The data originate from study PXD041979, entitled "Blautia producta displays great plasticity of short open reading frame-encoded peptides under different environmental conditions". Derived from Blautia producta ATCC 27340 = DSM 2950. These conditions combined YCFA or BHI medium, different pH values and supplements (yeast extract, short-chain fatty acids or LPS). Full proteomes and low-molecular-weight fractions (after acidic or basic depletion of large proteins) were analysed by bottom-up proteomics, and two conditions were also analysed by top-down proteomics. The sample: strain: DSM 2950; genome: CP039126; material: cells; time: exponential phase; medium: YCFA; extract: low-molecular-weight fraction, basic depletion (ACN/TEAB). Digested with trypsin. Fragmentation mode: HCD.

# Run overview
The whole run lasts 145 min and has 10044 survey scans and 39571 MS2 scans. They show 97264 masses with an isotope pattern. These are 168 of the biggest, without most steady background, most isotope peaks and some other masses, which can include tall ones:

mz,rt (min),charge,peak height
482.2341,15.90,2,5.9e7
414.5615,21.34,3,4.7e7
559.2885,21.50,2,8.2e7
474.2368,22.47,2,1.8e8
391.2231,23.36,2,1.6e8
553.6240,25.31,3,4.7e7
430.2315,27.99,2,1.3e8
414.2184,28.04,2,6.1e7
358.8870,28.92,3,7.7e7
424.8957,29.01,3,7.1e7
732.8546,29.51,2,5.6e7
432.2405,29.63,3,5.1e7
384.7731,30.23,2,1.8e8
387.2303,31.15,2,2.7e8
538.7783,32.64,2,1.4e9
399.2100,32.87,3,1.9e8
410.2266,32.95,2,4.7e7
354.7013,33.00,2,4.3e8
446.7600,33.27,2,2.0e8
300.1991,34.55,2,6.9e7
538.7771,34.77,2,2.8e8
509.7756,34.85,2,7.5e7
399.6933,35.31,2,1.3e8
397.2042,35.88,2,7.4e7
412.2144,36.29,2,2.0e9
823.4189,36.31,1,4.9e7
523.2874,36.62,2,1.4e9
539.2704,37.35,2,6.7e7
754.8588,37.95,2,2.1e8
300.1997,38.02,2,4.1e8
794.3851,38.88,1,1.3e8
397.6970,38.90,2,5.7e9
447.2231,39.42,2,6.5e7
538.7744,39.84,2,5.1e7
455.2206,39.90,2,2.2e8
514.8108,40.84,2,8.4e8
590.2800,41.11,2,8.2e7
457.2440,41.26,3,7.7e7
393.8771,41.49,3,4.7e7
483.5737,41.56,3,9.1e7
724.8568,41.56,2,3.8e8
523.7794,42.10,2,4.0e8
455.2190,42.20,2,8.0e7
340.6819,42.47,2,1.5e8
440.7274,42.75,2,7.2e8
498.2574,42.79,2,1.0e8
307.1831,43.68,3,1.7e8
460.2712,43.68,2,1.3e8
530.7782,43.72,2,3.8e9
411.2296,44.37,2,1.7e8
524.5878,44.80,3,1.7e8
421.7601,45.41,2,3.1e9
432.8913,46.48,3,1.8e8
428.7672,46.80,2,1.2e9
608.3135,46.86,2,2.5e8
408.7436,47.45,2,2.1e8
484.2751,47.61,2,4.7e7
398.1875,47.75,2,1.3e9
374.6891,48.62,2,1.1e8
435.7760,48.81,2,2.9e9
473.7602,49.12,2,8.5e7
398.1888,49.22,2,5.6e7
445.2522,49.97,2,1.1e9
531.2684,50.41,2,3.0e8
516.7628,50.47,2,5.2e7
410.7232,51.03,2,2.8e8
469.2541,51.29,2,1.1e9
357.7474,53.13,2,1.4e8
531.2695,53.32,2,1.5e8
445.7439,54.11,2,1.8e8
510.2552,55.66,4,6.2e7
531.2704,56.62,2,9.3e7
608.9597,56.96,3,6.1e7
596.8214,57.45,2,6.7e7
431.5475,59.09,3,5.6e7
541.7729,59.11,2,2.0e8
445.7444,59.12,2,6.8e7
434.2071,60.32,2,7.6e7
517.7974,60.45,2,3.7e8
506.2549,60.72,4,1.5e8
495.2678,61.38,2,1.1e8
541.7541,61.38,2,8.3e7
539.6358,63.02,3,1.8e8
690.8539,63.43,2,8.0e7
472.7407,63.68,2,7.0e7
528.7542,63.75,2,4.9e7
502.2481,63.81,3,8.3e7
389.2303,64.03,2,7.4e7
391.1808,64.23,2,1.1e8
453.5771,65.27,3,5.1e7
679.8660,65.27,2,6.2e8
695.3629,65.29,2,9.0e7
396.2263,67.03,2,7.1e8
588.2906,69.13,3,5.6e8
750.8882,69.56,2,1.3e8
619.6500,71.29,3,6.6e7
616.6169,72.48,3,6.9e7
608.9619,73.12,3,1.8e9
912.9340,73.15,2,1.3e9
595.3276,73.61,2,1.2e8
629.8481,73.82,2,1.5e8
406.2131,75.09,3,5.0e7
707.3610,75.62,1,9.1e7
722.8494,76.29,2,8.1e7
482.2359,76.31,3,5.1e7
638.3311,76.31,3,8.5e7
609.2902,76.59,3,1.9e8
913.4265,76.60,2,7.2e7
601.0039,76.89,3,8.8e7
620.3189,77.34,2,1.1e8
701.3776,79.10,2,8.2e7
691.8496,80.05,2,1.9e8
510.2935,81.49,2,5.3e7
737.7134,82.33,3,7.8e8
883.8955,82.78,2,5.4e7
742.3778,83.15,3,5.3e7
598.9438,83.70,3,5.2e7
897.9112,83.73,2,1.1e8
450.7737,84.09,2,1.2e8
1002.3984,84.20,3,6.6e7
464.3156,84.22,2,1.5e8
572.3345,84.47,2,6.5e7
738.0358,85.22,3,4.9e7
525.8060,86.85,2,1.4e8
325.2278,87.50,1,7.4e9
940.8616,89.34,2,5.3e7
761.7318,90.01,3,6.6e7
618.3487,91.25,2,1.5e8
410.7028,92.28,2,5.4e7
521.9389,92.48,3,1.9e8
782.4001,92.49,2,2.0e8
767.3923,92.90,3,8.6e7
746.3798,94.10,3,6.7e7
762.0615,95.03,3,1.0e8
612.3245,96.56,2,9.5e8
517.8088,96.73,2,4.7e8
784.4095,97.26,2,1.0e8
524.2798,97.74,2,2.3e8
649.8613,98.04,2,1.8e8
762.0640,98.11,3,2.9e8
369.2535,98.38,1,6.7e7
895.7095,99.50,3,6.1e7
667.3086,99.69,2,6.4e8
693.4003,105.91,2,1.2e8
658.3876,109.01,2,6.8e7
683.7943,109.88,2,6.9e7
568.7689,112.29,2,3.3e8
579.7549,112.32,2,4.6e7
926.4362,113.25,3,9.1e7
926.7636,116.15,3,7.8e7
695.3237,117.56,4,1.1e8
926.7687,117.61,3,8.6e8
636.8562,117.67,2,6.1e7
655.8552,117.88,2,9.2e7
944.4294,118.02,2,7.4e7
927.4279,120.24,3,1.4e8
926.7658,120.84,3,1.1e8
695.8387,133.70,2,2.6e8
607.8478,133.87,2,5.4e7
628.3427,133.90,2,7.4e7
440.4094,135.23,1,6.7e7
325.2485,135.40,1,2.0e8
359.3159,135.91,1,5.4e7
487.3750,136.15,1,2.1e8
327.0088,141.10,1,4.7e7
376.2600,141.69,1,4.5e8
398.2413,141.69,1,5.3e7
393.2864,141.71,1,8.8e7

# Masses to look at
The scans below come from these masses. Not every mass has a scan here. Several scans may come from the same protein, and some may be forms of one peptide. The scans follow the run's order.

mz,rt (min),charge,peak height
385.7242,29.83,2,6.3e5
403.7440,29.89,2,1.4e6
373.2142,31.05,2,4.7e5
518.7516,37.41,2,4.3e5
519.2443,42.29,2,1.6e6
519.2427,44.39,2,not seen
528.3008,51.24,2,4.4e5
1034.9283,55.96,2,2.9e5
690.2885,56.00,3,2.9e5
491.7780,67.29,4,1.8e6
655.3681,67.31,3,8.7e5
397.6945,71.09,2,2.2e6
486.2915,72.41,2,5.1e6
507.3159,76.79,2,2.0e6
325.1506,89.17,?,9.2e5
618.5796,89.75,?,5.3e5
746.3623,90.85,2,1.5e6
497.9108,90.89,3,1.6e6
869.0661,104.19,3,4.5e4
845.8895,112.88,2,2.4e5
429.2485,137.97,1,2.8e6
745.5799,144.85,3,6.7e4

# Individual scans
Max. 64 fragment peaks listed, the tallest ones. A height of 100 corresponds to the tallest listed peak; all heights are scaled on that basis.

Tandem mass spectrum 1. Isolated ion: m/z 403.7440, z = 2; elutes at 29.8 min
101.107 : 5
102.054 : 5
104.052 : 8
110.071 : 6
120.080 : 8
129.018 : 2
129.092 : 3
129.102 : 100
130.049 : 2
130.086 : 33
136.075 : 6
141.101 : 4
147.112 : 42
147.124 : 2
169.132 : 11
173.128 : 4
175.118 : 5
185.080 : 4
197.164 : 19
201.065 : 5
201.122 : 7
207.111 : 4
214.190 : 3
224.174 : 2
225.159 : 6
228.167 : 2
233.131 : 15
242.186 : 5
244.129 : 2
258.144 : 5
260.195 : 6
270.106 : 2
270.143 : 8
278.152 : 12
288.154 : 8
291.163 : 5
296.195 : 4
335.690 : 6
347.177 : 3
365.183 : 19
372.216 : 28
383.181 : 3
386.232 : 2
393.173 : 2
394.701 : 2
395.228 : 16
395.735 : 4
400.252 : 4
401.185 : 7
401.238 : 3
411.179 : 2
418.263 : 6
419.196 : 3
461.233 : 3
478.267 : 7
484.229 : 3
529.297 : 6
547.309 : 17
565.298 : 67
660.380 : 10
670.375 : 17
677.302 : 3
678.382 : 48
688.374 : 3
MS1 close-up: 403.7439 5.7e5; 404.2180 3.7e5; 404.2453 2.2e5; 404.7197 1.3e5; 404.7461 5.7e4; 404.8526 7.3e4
Best candidate: KISLSMK (confidence 99%)
Peak assignments:
a1	101.11
imm(M)	104.05
y1-18	129.10
y1-17	130.09
y1	147.11
internal IS-28	173.13
internal IS	201.12
a2	214.19
b2-18	224.17
b2-17	225.16
b2	242.19
internal SLS-18	270.14
y2	278.15
internal SLS	288.15
y3-18	347.18
y3	365.18
precursor-17^2	395.23
internal ISLS	401.24
internal SLSM	419.20
y4	478.27
y5	565.30
y6	678.38

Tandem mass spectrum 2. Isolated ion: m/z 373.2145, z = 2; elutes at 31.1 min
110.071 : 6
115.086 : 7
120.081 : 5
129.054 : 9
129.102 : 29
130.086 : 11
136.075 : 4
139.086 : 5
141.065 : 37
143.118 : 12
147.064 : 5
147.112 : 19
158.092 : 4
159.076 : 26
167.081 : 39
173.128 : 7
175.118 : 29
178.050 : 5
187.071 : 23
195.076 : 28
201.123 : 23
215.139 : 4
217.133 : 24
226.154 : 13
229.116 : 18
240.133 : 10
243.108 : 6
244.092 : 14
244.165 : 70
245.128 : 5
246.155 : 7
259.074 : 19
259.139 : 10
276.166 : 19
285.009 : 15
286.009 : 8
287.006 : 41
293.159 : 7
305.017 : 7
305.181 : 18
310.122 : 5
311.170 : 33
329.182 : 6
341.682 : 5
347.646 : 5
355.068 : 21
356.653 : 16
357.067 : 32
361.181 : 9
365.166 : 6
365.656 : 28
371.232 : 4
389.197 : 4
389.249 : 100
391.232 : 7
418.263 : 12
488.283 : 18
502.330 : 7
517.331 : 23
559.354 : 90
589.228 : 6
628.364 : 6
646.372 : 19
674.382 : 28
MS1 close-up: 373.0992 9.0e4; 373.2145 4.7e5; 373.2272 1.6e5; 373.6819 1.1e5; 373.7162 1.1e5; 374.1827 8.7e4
Best candidate: ADGIITR (confidence 98%)
Peak assignments:
y1-17	158.09
a2	159.08
y1	175.12
b2	187.07
b3	244.09
y2-17	259.14
y2	276.17
y6-17^2	329.18
y3	389.25
y4	502.33
y5	559.35
y6	674.38

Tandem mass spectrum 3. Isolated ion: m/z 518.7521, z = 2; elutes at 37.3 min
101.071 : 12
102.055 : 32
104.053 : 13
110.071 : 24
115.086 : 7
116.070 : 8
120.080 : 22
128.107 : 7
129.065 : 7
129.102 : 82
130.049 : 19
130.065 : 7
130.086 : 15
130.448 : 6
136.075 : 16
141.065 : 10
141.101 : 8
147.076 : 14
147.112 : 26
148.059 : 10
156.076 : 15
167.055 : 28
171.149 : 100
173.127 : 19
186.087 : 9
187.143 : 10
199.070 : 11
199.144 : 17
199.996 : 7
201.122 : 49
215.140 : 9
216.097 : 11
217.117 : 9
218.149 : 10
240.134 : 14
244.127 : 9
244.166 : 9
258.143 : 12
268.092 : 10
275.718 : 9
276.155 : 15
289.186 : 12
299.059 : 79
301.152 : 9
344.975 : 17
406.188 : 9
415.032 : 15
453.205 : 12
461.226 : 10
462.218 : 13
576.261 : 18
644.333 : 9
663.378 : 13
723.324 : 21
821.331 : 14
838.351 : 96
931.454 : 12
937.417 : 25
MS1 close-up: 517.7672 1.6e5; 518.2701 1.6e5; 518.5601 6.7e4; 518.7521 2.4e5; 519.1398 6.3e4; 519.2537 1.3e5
Best candidate: VVDFNGEEK (confidence 99%)
Peak assignments:
imm(E)	102.06
imm(F)	120.08
y1-18	129.10
y1-17	130.09
y1	147.11
a2	171.15
b2	199.14
y2-18	258.14
y2	276.16
y4	462.22
y5	576.26
y6	723.32
y7-17	821.33
y7	838.35
y8	937.42

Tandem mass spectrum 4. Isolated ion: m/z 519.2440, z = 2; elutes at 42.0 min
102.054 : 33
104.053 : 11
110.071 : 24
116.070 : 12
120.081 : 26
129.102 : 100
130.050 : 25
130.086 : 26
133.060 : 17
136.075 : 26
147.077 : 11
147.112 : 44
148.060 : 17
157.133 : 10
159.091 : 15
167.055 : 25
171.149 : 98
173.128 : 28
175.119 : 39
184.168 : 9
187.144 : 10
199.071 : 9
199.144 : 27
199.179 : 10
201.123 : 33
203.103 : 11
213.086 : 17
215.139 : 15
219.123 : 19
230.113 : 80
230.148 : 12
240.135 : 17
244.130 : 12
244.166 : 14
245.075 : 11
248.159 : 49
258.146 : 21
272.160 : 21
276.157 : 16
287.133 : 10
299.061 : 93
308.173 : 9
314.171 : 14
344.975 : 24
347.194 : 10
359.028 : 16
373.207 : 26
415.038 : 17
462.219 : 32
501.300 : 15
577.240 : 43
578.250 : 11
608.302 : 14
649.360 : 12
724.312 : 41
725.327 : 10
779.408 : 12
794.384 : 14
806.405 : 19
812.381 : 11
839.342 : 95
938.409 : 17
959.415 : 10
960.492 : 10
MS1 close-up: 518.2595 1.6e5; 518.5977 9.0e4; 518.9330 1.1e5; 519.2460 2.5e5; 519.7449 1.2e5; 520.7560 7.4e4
Against scan 3, this peptide measures about 0.98 Da heavier. The peaks in common include scan 3's b2, y1, y2 and y4. Moved by the same mass: scan 3's y6 to 724.31, y7 to 839.34, y8 to 938.41.
Best candidate: VVDFN(deam)GEEK (confidence 99%)
Peak assignments:
imm(E)	102.05
imm(F)	120.08
y1-18	129.10
y1-17	130.09
y1	147.11
a2	171.15
b2	199.14
y2-18	258.15
y2	276.16
b3	314.17
y4	462.22
y6	724.31
y7	839.34
y8	938.41

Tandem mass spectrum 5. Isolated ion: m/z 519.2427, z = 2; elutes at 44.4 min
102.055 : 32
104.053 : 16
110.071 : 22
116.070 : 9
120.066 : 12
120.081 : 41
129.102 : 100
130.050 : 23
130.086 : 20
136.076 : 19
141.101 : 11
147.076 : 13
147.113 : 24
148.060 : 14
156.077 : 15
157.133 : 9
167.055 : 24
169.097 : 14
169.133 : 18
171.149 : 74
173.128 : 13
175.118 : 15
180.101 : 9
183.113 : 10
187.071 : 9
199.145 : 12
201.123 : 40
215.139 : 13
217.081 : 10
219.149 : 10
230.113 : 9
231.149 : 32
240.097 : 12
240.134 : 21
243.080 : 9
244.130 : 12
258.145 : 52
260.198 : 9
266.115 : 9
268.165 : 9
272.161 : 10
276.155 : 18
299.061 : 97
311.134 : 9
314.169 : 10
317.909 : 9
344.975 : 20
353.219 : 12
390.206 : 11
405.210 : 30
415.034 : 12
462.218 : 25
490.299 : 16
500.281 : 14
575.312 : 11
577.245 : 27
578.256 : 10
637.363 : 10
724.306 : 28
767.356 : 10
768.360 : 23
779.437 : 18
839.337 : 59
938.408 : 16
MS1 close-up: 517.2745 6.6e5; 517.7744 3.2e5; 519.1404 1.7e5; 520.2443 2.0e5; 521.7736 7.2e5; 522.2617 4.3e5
The same precursor as scan 4, but 2 min later. Shared peaks include that scan's b2, b3, y1, y2, y4, y6, y7 and y8.
Best candidate: VVDFN(deam)GEEK (confidence 99%)
Peak assignments:
imm(E)	102.06
imm(F)	120.08
y1-18	129.10
y1-17	130.09
y1	147.11
a2	171.15
b2	199.15
y2-18	258.15
y2	276.16
b3	314.17
y4	462.22
y5	577.25
y6	724.31
y7	839.34
y8	938.41

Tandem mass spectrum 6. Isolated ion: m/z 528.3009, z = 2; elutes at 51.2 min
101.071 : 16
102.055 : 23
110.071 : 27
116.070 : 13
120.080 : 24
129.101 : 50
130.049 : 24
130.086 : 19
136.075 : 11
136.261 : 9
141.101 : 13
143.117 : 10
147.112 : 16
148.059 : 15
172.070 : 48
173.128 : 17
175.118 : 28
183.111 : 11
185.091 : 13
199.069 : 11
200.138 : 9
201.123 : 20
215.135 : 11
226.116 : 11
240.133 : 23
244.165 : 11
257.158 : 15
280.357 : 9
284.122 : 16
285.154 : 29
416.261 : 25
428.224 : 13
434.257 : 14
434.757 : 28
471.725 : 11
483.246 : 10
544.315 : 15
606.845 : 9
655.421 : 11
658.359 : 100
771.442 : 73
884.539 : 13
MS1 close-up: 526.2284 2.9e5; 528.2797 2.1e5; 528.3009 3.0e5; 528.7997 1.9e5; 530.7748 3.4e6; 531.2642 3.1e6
Best candidate: GNILNQGLAR (confidence 99%)
Peak assignments:
imm(Q)	101.07
b2	172.07
y1	175.12
a3	257.16
b3	285.15
y4	416.26
y8-17^2	434.26
y5	544.32
y6	658.36
y7	771.44

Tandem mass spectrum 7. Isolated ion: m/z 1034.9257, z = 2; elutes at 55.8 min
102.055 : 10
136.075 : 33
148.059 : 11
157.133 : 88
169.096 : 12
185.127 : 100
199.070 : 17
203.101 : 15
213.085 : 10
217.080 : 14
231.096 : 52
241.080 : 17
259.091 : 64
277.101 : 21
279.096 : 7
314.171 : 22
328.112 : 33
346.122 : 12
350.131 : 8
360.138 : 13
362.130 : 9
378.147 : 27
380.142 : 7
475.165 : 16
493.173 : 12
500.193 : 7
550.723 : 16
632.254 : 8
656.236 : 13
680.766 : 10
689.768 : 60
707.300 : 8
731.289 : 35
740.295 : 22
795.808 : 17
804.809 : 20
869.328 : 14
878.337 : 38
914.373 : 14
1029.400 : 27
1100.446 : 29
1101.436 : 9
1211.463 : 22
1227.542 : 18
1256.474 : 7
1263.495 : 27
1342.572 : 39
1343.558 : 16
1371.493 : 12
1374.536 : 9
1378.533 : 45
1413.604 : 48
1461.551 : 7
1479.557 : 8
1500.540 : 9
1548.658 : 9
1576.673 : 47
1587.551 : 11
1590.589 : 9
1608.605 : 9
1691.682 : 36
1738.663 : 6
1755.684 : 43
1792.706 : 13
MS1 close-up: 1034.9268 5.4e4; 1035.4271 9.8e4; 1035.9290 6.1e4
Best candidate: ALEPASEDREEDAYDTEE (confidence 99%)
Peak assignments:
imm(E)	102.06
imm(Y)	136.08
y1	148.06
a2	157.13
internal PA	169.10
b2	185.13
internal SE-18	199.07
internal TE-28	203.10
internal TE-18	213.09
internal SE	217.08
internal TE	231.10
y2-18	259.09
y2	277.10
internal YD	279.10
b3	314.17
internal DTE-18	328.11
internal DTE	346.12
internal DAY	350.13
y3-18	360.14
internal YDT-18	362.13
y3	378.15
internal YDT	380.14
y4-18	475.17
y4	493.17
internal PASED	500.19
y5	656.24
b13^2	707.30
y15-18^2	869.33
y15^2	878.34
b11	1227.54
y10	1256.47
b12	1342.57
y11	1371.49
b13	1413.60
y12	1500.54
a14	1548.66
b14	1576.67
y13	1587.55
b15	1691.68
y15-17	1738.66
y15	1755.68
b16	1792.71

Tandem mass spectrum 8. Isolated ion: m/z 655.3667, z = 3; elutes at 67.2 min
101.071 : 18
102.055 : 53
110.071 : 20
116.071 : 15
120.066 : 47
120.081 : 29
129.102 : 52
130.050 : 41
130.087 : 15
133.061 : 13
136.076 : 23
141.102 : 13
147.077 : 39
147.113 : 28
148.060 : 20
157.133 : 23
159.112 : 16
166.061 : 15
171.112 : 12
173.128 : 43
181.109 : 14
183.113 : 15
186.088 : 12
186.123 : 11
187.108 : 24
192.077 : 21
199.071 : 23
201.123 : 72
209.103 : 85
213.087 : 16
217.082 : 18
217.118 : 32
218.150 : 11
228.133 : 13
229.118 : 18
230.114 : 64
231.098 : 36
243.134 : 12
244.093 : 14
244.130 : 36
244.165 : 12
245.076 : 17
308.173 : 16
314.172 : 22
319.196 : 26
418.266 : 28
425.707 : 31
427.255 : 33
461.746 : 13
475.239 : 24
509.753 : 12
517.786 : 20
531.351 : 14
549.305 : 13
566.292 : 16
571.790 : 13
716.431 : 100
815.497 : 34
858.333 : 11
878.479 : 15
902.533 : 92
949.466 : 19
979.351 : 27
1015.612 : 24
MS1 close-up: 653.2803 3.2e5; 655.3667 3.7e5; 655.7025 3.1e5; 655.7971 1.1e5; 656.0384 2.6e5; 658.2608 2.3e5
Best candidate: AHVDKPSDVLSVGQIVTAK (confidence 99%)
Peak assignments:
imm(Q)	101.07
imm(H)	110.07
y1-18	129.10
y1-17	130.09
y1	147.11
a2	181.11
y2-17	201.12
b2	209.10
y2	218.15
internal SVG	244.13
b3	308.17
y3	319.20
y4	418.27
b8^2	425.71
b9^2	475.24
y5	531.35
b11-18^2	566.29
y7	716.43
y8	815.50
y9	902.53
b9	949.47
y10	1015.61

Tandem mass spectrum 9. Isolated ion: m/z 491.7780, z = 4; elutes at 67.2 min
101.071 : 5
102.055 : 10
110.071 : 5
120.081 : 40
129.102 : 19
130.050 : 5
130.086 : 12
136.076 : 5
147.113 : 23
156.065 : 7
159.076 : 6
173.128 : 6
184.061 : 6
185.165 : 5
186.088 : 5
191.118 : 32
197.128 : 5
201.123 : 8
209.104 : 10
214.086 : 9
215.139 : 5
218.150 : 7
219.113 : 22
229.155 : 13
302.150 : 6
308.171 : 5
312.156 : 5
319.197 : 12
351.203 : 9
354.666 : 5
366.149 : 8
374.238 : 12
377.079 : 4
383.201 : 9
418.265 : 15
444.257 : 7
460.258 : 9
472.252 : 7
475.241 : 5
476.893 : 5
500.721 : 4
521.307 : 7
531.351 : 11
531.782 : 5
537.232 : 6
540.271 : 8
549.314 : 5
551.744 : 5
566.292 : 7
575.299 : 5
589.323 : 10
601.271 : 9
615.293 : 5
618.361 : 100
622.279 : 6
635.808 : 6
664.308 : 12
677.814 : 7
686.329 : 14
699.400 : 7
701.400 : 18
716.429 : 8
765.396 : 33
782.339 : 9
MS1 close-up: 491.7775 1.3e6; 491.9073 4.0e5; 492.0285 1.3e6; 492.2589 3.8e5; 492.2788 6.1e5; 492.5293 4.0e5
Same neutral mass as scan 8, in a different charge state and at about the same time. Recurring here: that scan's b3, b9^2, y1, y2, y3, y4, y5 and y7.
Best candidate: AHVDKPSDVLSVGQIVTAK (confidence 99%)
Peak assignments:
imm(Q)	101.07
imm(H)	110.07
y1-18	129.10
y1-17	130.09
y1	147.11
y2-17	201.12
b2	209.10
y2	218.15
b3	308.17
y3	319.20
y4	418.27
b9^2	475.24
y5	531.35
b10^2	531.78
b11-18^2	566.29
b11^2	575.30
y7-17	699.40
y7	716.43
b15-17^2	765.40

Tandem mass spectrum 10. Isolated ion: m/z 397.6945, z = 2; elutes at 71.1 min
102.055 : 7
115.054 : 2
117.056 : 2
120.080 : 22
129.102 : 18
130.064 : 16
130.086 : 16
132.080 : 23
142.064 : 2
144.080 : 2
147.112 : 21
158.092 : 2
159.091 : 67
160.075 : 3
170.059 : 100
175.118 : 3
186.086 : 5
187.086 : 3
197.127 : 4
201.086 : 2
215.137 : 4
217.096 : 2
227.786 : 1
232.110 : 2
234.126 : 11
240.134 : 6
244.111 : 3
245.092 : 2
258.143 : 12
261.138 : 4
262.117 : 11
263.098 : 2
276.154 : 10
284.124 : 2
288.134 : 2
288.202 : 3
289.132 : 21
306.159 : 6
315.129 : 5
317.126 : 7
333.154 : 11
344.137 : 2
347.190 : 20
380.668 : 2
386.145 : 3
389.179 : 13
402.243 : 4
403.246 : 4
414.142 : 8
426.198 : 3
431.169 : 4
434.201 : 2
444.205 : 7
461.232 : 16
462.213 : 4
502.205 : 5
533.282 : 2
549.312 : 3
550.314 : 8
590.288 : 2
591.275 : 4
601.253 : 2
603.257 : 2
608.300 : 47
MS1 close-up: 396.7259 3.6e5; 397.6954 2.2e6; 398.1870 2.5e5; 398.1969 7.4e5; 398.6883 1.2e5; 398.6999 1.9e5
Best candidate: unknown

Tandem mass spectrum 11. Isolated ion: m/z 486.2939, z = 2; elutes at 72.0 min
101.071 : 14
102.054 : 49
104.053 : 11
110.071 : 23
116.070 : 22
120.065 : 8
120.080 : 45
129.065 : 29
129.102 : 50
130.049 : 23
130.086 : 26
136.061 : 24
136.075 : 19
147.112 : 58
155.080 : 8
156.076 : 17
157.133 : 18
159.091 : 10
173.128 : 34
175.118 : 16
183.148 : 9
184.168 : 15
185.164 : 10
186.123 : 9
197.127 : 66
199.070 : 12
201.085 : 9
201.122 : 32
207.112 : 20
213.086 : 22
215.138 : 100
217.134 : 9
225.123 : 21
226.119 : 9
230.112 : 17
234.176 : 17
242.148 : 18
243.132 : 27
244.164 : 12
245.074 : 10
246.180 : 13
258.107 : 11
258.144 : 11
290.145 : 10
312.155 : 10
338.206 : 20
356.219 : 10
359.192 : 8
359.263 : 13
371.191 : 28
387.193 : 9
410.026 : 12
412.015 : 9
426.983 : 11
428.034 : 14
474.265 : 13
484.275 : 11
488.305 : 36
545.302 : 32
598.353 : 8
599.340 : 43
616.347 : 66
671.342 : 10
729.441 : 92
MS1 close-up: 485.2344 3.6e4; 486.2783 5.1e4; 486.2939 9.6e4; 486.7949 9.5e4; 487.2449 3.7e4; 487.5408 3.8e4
Best candidate: EILQELVK (confidence 99%)
Peak assignments:
imm(Q)	101.07
a1	102.05
y1-18	129.10
y1-17	130.09
y1	147.11
a2	215.14
b2-18	225.12
b2	243.13
y2	246.18
b3-18	338.21
b3	356.22
y3	359.26
internal LQE	371.19
b4	484.28
y4	488.31
y5-18	598.35
y5-17	599.34
y6	729.44

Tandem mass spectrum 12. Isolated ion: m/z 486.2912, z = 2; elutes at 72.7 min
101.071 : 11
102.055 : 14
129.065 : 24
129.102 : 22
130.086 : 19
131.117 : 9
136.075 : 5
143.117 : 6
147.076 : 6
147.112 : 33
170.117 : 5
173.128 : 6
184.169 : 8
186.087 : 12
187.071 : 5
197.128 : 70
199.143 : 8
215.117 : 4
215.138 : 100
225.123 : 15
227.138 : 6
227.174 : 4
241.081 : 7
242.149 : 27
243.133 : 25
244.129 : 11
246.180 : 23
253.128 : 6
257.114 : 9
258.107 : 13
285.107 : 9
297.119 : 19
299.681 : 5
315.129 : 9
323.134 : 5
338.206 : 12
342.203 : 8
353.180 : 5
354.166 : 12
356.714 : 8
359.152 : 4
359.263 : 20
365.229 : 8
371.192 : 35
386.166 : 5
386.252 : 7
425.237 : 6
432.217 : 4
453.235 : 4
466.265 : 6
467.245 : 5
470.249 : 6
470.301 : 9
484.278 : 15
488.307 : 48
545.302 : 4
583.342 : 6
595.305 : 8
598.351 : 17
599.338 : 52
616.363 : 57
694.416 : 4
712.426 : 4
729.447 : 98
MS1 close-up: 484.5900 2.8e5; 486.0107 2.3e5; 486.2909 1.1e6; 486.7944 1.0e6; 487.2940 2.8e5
Same precursor as scan 11. Shared peaks include scan 11's b2, b4, y1, y2, y3, y4 and y6.
Best candidate: EILQELVK (confidence 99%)
Peak assignments:
imm(Q)	101.07
a1	102.06
y1-18	129.10
y1-17	130.09
y1	147.11
a2	215.14
b2-18	225.12
internal IL	227.17
internal LQ	242.15
b2	243.13
y2	246.18
internal QE	258.11
y5-18^2	299.68
b3-18	338.21
internal ELV	342.20
internal LQE-18	353.18
y6-17^2	356.71
y3	359.26
y6^2	365.23
internal LQE	371.19
b4-18	466.27
b4-17	467.25
b4	484.28
y4	488.31
b5-18	595.31
y5-18	598.35
y5-17	599.34
y5	616.36
y6-17	712.43
y6	729.45

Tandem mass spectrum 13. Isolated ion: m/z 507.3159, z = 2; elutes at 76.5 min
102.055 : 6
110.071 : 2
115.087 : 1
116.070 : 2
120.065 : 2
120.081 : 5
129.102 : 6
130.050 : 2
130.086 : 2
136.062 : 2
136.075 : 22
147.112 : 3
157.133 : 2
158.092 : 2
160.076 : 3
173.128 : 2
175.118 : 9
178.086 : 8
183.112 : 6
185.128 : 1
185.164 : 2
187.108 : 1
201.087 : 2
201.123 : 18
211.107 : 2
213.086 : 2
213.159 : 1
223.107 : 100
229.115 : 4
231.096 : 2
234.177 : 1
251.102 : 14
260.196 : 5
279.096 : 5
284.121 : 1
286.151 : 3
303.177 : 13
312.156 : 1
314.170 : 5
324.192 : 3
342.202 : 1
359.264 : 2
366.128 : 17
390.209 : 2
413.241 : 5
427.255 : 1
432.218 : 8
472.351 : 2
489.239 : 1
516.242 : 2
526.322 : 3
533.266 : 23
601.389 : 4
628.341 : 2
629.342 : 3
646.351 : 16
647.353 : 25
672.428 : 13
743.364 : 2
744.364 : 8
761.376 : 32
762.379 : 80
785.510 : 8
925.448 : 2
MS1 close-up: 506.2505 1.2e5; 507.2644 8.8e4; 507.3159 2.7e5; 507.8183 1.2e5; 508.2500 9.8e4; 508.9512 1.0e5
Best candidate: EVIAEIVIK (confidence 90%)
Peak assignments:
a1	102.06
y1-18	129.10
y1-17	130.09
y1	147.11
a2	201.12
b2-18	211.11
b2	229.12
y2	260.20
b3-18	324.19
b3	342.20
y3	359.26
b4	413.24
y4	472.35
y5	601.39
y6	672.43
y7	785.51

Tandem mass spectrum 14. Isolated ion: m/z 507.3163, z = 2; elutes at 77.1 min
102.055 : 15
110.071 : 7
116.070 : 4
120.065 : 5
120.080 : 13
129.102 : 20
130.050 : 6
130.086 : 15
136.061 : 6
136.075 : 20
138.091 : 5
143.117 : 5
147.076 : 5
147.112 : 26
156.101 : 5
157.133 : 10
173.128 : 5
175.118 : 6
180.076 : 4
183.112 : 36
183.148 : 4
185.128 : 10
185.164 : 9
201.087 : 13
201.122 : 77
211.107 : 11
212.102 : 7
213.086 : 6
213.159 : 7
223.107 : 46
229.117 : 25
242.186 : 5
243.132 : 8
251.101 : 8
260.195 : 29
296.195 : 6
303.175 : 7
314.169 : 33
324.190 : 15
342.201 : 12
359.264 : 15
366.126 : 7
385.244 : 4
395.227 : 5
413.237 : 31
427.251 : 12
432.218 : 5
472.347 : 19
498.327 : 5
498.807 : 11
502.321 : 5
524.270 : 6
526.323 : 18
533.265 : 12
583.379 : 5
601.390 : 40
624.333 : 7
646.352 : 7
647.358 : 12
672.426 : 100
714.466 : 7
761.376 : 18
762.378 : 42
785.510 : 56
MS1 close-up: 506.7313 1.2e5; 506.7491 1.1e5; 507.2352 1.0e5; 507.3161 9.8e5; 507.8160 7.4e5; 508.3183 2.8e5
Same precursor as scan 13. The peaks in common include scan 13's b4, y1, y2, y3, y4, y5, y6 and y7.
Best candidate: EVIAEIVIK (confidence 99%)
Peak assignments:
a1	102.06
y1-18	129.10
y1-17	130.09
y1	147.11
internal IA-28	157.13
internal IA	185.13
internal VI-28	185.16
internal AE	201.09
a2	201.12
b2-18	211.11
internal VI	213.16
b2	229.12
y2-18	242.19
internal EI	243.13
y2	260.20
internal IAE	314.17
b3-18	324.19
b3	342.20
y3	359.26
a4	385.24
b4-18	395.23
b4	413.24
internal IAEI	427.25
y4	472.35
b5-18	524.27
y5-18	583.38
y5	601.39
y6	672.43
y7	785.51

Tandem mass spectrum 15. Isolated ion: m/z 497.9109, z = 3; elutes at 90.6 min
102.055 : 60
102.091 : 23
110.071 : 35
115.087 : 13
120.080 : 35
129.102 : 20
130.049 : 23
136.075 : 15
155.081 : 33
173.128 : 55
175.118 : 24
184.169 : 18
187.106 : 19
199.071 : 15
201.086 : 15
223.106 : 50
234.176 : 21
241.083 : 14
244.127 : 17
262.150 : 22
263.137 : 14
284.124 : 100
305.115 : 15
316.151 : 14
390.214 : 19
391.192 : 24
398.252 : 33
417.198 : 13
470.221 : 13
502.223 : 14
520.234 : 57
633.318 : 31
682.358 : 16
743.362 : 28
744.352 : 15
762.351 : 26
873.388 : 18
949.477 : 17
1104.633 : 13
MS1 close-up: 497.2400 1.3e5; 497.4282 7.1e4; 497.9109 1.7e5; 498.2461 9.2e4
Best candidate: SIDTIAEELEESR (confidence 99%)
Peak assignments:
imm(E)	102.06
a2	173.13
y1	175.12
y2	262.15
b3	316.15
y3	391.19
b4	417.20
y4-18	502.22
y4	520.23
y5	633.32
y6-18	744.35
y7-18	873.39

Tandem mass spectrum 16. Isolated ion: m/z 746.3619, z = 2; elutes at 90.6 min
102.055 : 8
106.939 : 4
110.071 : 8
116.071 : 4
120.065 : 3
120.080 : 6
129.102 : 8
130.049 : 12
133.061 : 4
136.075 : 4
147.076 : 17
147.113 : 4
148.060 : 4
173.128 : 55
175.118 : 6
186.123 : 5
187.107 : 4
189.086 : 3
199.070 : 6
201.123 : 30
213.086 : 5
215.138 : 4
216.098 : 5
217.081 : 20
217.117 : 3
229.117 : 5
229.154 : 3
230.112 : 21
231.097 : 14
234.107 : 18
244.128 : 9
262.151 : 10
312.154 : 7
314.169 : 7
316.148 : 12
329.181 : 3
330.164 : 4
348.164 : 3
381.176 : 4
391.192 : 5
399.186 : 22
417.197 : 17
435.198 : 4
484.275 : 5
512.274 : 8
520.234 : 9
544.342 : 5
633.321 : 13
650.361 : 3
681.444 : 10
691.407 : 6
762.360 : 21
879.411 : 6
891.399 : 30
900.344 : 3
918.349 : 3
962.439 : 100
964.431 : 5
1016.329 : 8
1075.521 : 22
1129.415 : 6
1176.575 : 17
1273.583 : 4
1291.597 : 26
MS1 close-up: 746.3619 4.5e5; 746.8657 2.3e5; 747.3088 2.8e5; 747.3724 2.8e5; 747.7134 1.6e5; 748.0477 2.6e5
Same neutral mass as scan 15, in a different charge state and at about the same time. Shared peaks include scan 15's b3, b4, y1, y2, y3, y4 and y5.
Best candidate: SIDTIAEELEESR (confidence 99%)
Peak assignments:
imm(E)	102.06
a2	173.13
y1	175.12
internal DT-28	189.09
internal DT-18	199.07
b2	201.12
internal TI	215.14
internal DT	217.08
internal ID	229.12
y2	262.15
internal IDT-18	312.15
internal IAE	314.17
b3	316.15
internal IDT	330.16
y3	391.19
b4-18	399.19
b4	417.20
b5-18	512.27
y4	520.23
y5	633.32
y6	762.36
y7	891.40
y8	962.44
y9	1075.52
y10	1176.58
y11-18	1273.58
y11	1291.60

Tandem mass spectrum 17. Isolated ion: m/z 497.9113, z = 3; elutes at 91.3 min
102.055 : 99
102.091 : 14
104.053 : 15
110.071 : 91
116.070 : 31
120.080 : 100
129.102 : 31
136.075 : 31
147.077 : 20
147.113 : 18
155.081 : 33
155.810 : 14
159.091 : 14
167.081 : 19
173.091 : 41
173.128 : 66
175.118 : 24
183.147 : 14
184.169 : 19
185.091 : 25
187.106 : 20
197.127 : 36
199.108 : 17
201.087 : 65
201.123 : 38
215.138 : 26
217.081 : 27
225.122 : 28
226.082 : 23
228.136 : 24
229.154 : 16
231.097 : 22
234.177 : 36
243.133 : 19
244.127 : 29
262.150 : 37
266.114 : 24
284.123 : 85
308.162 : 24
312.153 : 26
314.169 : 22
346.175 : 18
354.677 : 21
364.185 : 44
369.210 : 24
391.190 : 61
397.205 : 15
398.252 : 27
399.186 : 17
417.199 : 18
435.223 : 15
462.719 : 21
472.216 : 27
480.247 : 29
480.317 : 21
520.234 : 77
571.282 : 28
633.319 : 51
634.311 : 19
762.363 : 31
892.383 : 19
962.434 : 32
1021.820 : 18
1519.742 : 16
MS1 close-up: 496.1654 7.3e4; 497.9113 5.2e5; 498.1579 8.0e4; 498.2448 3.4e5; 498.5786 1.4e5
The same precursor as scan 15. Recurring here: scan 15's b4, y1, y2, y3, y4 and y5.
Best candidate: SIDTIAEELEESR (confidence 99%)
Peak assignments:
imm(E)	102.06
a2	173.13
y1	175.12
b2	201.12
y2	262.15
internal IAE	314.17
y3	391.19
b4-18	399.19
b4	417.20
y4	520.23
y5	633.32
y6	762.36
y8	962.43

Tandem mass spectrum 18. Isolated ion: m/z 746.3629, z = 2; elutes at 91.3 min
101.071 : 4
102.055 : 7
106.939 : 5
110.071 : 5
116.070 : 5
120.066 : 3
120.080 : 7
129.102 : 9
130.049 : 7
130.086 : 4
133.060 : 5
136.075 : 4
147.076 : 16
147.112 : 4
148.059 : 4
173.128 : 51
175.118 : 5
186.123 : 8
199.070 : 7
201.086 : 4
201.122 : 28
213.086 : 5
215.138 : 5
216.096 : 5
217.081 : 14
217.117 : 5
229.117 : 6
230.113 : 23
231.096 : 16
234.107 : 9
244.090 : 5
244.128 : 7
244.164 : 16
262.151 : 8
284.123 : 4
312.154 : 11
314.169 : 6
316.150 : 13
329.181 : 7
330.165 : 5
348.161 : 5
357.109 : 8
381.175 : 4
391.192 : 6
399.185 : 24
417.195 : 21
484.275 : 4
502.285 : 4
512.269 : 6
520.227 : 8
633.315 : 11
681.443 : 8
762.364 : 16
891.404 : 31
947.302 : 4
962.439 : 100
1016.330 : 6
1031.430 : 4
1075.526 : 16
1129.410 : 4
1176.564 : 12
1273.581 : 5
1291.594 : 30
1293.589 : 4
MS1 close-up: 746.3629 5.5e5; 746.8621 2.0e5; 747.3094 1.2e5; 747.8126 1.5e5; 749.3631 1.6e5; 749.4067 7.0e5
Same neutral mass as scan 15, in a different charge state. The peaks in common include scan 15's b3, b4, y1, y2, y3, y4 and y5.
Best candidate: SIDTIAEELEESR (confidence 99%)
Peak assignments:
imm(E)	102.06
a2	173.13
y1	175.12
internal DT-18	199.07
internal AE	201.09
b2	201.12
internal TI	215.14
internal DT	217.08
internal ID	229.12
y2	262.15
internal IDT-18	312.15
internal IAE	314.17
b3	316.15
internal IDT	330.17
y3	391.19
b4-18	399.19
b4	417.20
b5-18	512.27
y4	520.23
y5	633.32
y6	762.36
y7	891.40
y8	962.44
y9	1075.53
y10	1176.56
y11-18	1273.58
y11	1291.59

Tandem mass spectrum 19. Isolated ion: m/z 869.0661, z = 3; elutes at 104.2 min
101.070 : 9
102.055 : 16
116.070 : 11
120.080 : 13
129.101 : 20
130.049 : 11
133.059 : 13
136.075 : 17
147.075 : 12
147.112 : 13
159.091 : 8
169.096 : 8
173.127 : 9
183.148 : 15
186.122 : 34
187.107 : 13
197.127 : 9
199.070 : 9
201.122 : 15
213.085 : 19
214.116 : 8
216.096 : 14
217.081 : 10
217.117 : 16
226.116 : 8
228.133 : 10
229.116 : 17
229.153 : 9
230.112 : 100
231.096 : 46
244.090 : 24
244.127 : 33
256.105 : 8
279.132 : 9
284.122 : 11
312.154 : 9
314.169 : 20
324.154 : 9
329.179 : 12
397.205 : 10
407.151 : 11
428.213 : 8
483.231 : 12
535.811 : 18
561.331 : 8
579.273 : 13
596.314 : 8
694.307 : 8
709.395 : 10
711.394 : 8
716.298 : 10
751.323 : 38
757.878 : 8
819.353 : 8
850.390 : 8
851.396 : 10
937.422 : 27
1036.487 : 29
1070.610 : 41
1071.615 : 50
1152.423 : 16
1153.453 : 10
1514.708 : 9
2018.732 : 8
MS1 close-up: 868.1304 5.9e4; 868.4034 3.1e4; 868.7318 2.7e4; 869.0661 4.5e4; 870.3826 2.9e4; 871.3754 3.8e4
Best candidate: NEYSNDSNLDLTTVVSVGDTMEAK picked at isotope +3 (confidence 80%)
Peak assignments:
imm(E)	102.06
y1-18	129.10
imm(Y)	136.08
y1	147.11
y2-17	201.12
a2	216.10
internal SVG-18	226.12
b2	244.09
internal SVG	244.13
y3-18	329.18
b3	407.15
y5	579.27
y6	694.31
y7	751.32
y8	850.39
y8 isotope	851.40
y9	937.42
y10	1036.49
b10	1152.42

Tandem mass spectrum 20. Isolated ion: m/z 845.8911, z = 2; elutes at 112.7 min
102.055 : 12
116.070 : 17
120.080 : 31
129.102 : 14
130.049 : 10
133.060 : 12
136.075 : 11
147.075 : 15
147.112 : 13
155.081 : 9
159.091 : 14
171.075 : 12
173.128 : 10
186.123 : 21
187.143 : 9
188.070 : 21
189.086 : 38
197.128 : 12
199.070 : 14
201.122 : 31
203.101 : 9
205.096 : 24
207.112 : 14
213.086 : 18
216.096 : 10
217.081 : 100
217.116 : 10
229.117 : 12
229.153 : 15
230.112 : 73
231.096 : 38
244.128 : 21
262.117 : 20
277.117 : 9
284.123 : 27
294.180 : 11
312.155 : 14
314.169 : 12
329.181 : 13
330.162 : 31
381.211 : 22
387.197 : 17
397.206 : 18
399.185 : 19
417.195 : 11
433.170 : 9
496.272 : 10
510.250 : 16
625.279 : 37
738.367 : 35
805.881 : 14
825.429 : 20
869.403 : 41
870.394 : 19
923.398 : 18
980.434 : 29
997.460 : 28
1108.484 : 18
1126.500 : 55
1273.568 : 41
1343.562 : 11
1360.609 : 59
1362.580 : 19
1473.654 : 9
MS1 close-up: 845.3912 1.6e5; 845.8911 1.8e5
Best candidate: SELSFEQMLDESFK picked at isotope +1 (confidence 99%)
Peak assignments:
imm(E)	102.06
imm(F)	120.08
y1-18	129.10
y1	147.11
internal LS-28	173.13
a2	189.09
b2-18	199.07
internal LS	201.12
b2	217.08
internal LD	229.12
internal FE	277.12
y2	294.18
b3-18	312.16
b3	330.16
y3	381.21
b4-18	399.19
b4	417.20
y4	510.25
y5	625.28
y6	738.37
y7	869.40
y8-17	980.43
y8	997.46
y9-18	1108.48
y9	1126.50
y10	1273.57
y11	1360.61

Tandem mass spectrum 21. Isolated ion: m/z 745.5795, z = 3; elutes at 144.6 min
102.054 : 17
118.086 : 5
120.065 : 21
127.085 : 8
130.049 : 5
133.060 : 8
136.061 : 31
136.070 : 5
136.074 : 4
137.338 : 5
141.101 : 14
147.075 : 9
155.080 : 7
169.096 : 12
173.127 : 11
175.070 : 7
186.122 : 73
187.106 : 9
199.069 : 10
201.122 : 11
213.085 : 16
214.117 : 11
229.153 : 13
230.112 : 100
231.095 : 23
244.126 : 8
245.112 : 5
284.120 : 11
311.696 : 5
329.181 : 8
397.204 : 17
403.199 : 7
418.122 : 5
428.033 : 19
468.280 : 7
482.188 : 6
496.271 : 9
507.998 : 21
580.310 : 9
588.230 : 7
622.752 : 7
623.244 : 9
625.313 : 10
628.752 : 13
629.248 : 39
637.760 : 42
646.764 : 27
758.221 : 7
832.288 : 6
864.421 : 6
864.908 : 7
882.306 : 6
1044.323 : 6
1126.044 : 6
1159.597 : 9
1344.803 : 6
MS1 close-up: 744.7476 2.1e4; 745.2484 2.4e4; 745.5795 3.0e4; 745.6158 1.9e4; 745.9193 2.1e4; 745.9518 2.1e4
Best candidate: unknown

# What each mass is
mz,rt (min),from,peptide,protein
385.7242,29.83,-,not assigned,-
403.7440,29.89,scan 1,KISLSMK,rpsA
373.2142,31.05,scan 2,ADGIITR,rpsA
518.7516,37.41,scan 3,VVDFNGEEK,rpsA
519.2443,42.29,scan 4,VVDFN(deam)GEEK,rpsA
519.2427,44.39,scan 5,VVDFN(deam)GEEK,rpsA
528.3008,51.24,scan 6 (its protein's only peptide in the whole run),GNILNQGLAR,Uncharacterized protein (A0ABX6J815) (rests on one peptide)
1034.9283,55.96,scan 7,ALEPASEDREEDAYDTEE,rpsA
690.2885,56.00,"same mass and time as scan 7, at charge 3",ALEPASEDREEDAYDTEE,rpsA
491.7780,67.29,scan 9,AHVDKPSDVLSVGQIVTAK,rpsA
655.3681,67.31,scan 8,AHVDKPSDVLSVGQIVTAK,rpsA
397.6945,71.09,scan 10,not assigned,-
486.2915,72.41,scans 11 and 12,EILQELVK,Transposase (putative) YhgA-like domain-containing protein (A0ABX6J8P4)
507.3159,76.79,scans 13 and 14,EVIAEIVIK,Transposase (putative) YhgA-like domain-containing protein (A0ABX6J8P4)
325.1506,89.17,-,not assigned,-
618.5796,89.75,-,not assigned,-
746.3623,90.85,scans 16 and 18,SIDTIAEELEESR,Transposase (putative) YhgA-like domain-containing protein (A0ABX6J8P4)
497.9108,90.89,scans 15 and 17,SIDTIAEELEESR,Transposase (putative) YhgA-like domain-containing protein (A0ABX6J8P4)
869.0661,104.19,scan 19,NEYSNDSNLDLTTVVSVGDTMEAK picked at isotope +3 (uncertain),"rpsA, if the peptide is right"
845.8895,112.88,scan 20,SELSFEQMLDESFK picked at isotope +1,rpsA
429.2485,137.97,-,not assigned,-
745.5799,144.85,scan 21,not assigned,-

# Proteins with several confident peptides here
- Scans 1, 2, 3, 4, 5, 7, 8, 9 and 20: 6 peptides of 30S ribosomal protein S1 (rpsA, A0ABX6J2U0). These scans cover residues 2-15, 43-49 and 312-364 of its 364 residues. Scan 19 may belong here too.
- Scans 11, 12, 13, 14, 15, 16, 17 and 18: 3 peptides of Transposase (putative) YhgA-like domain-containing protein (GXM18_13785, A0ABX6J8P4). These scans cover residues 206-213 and 221-242 of its 246 residues.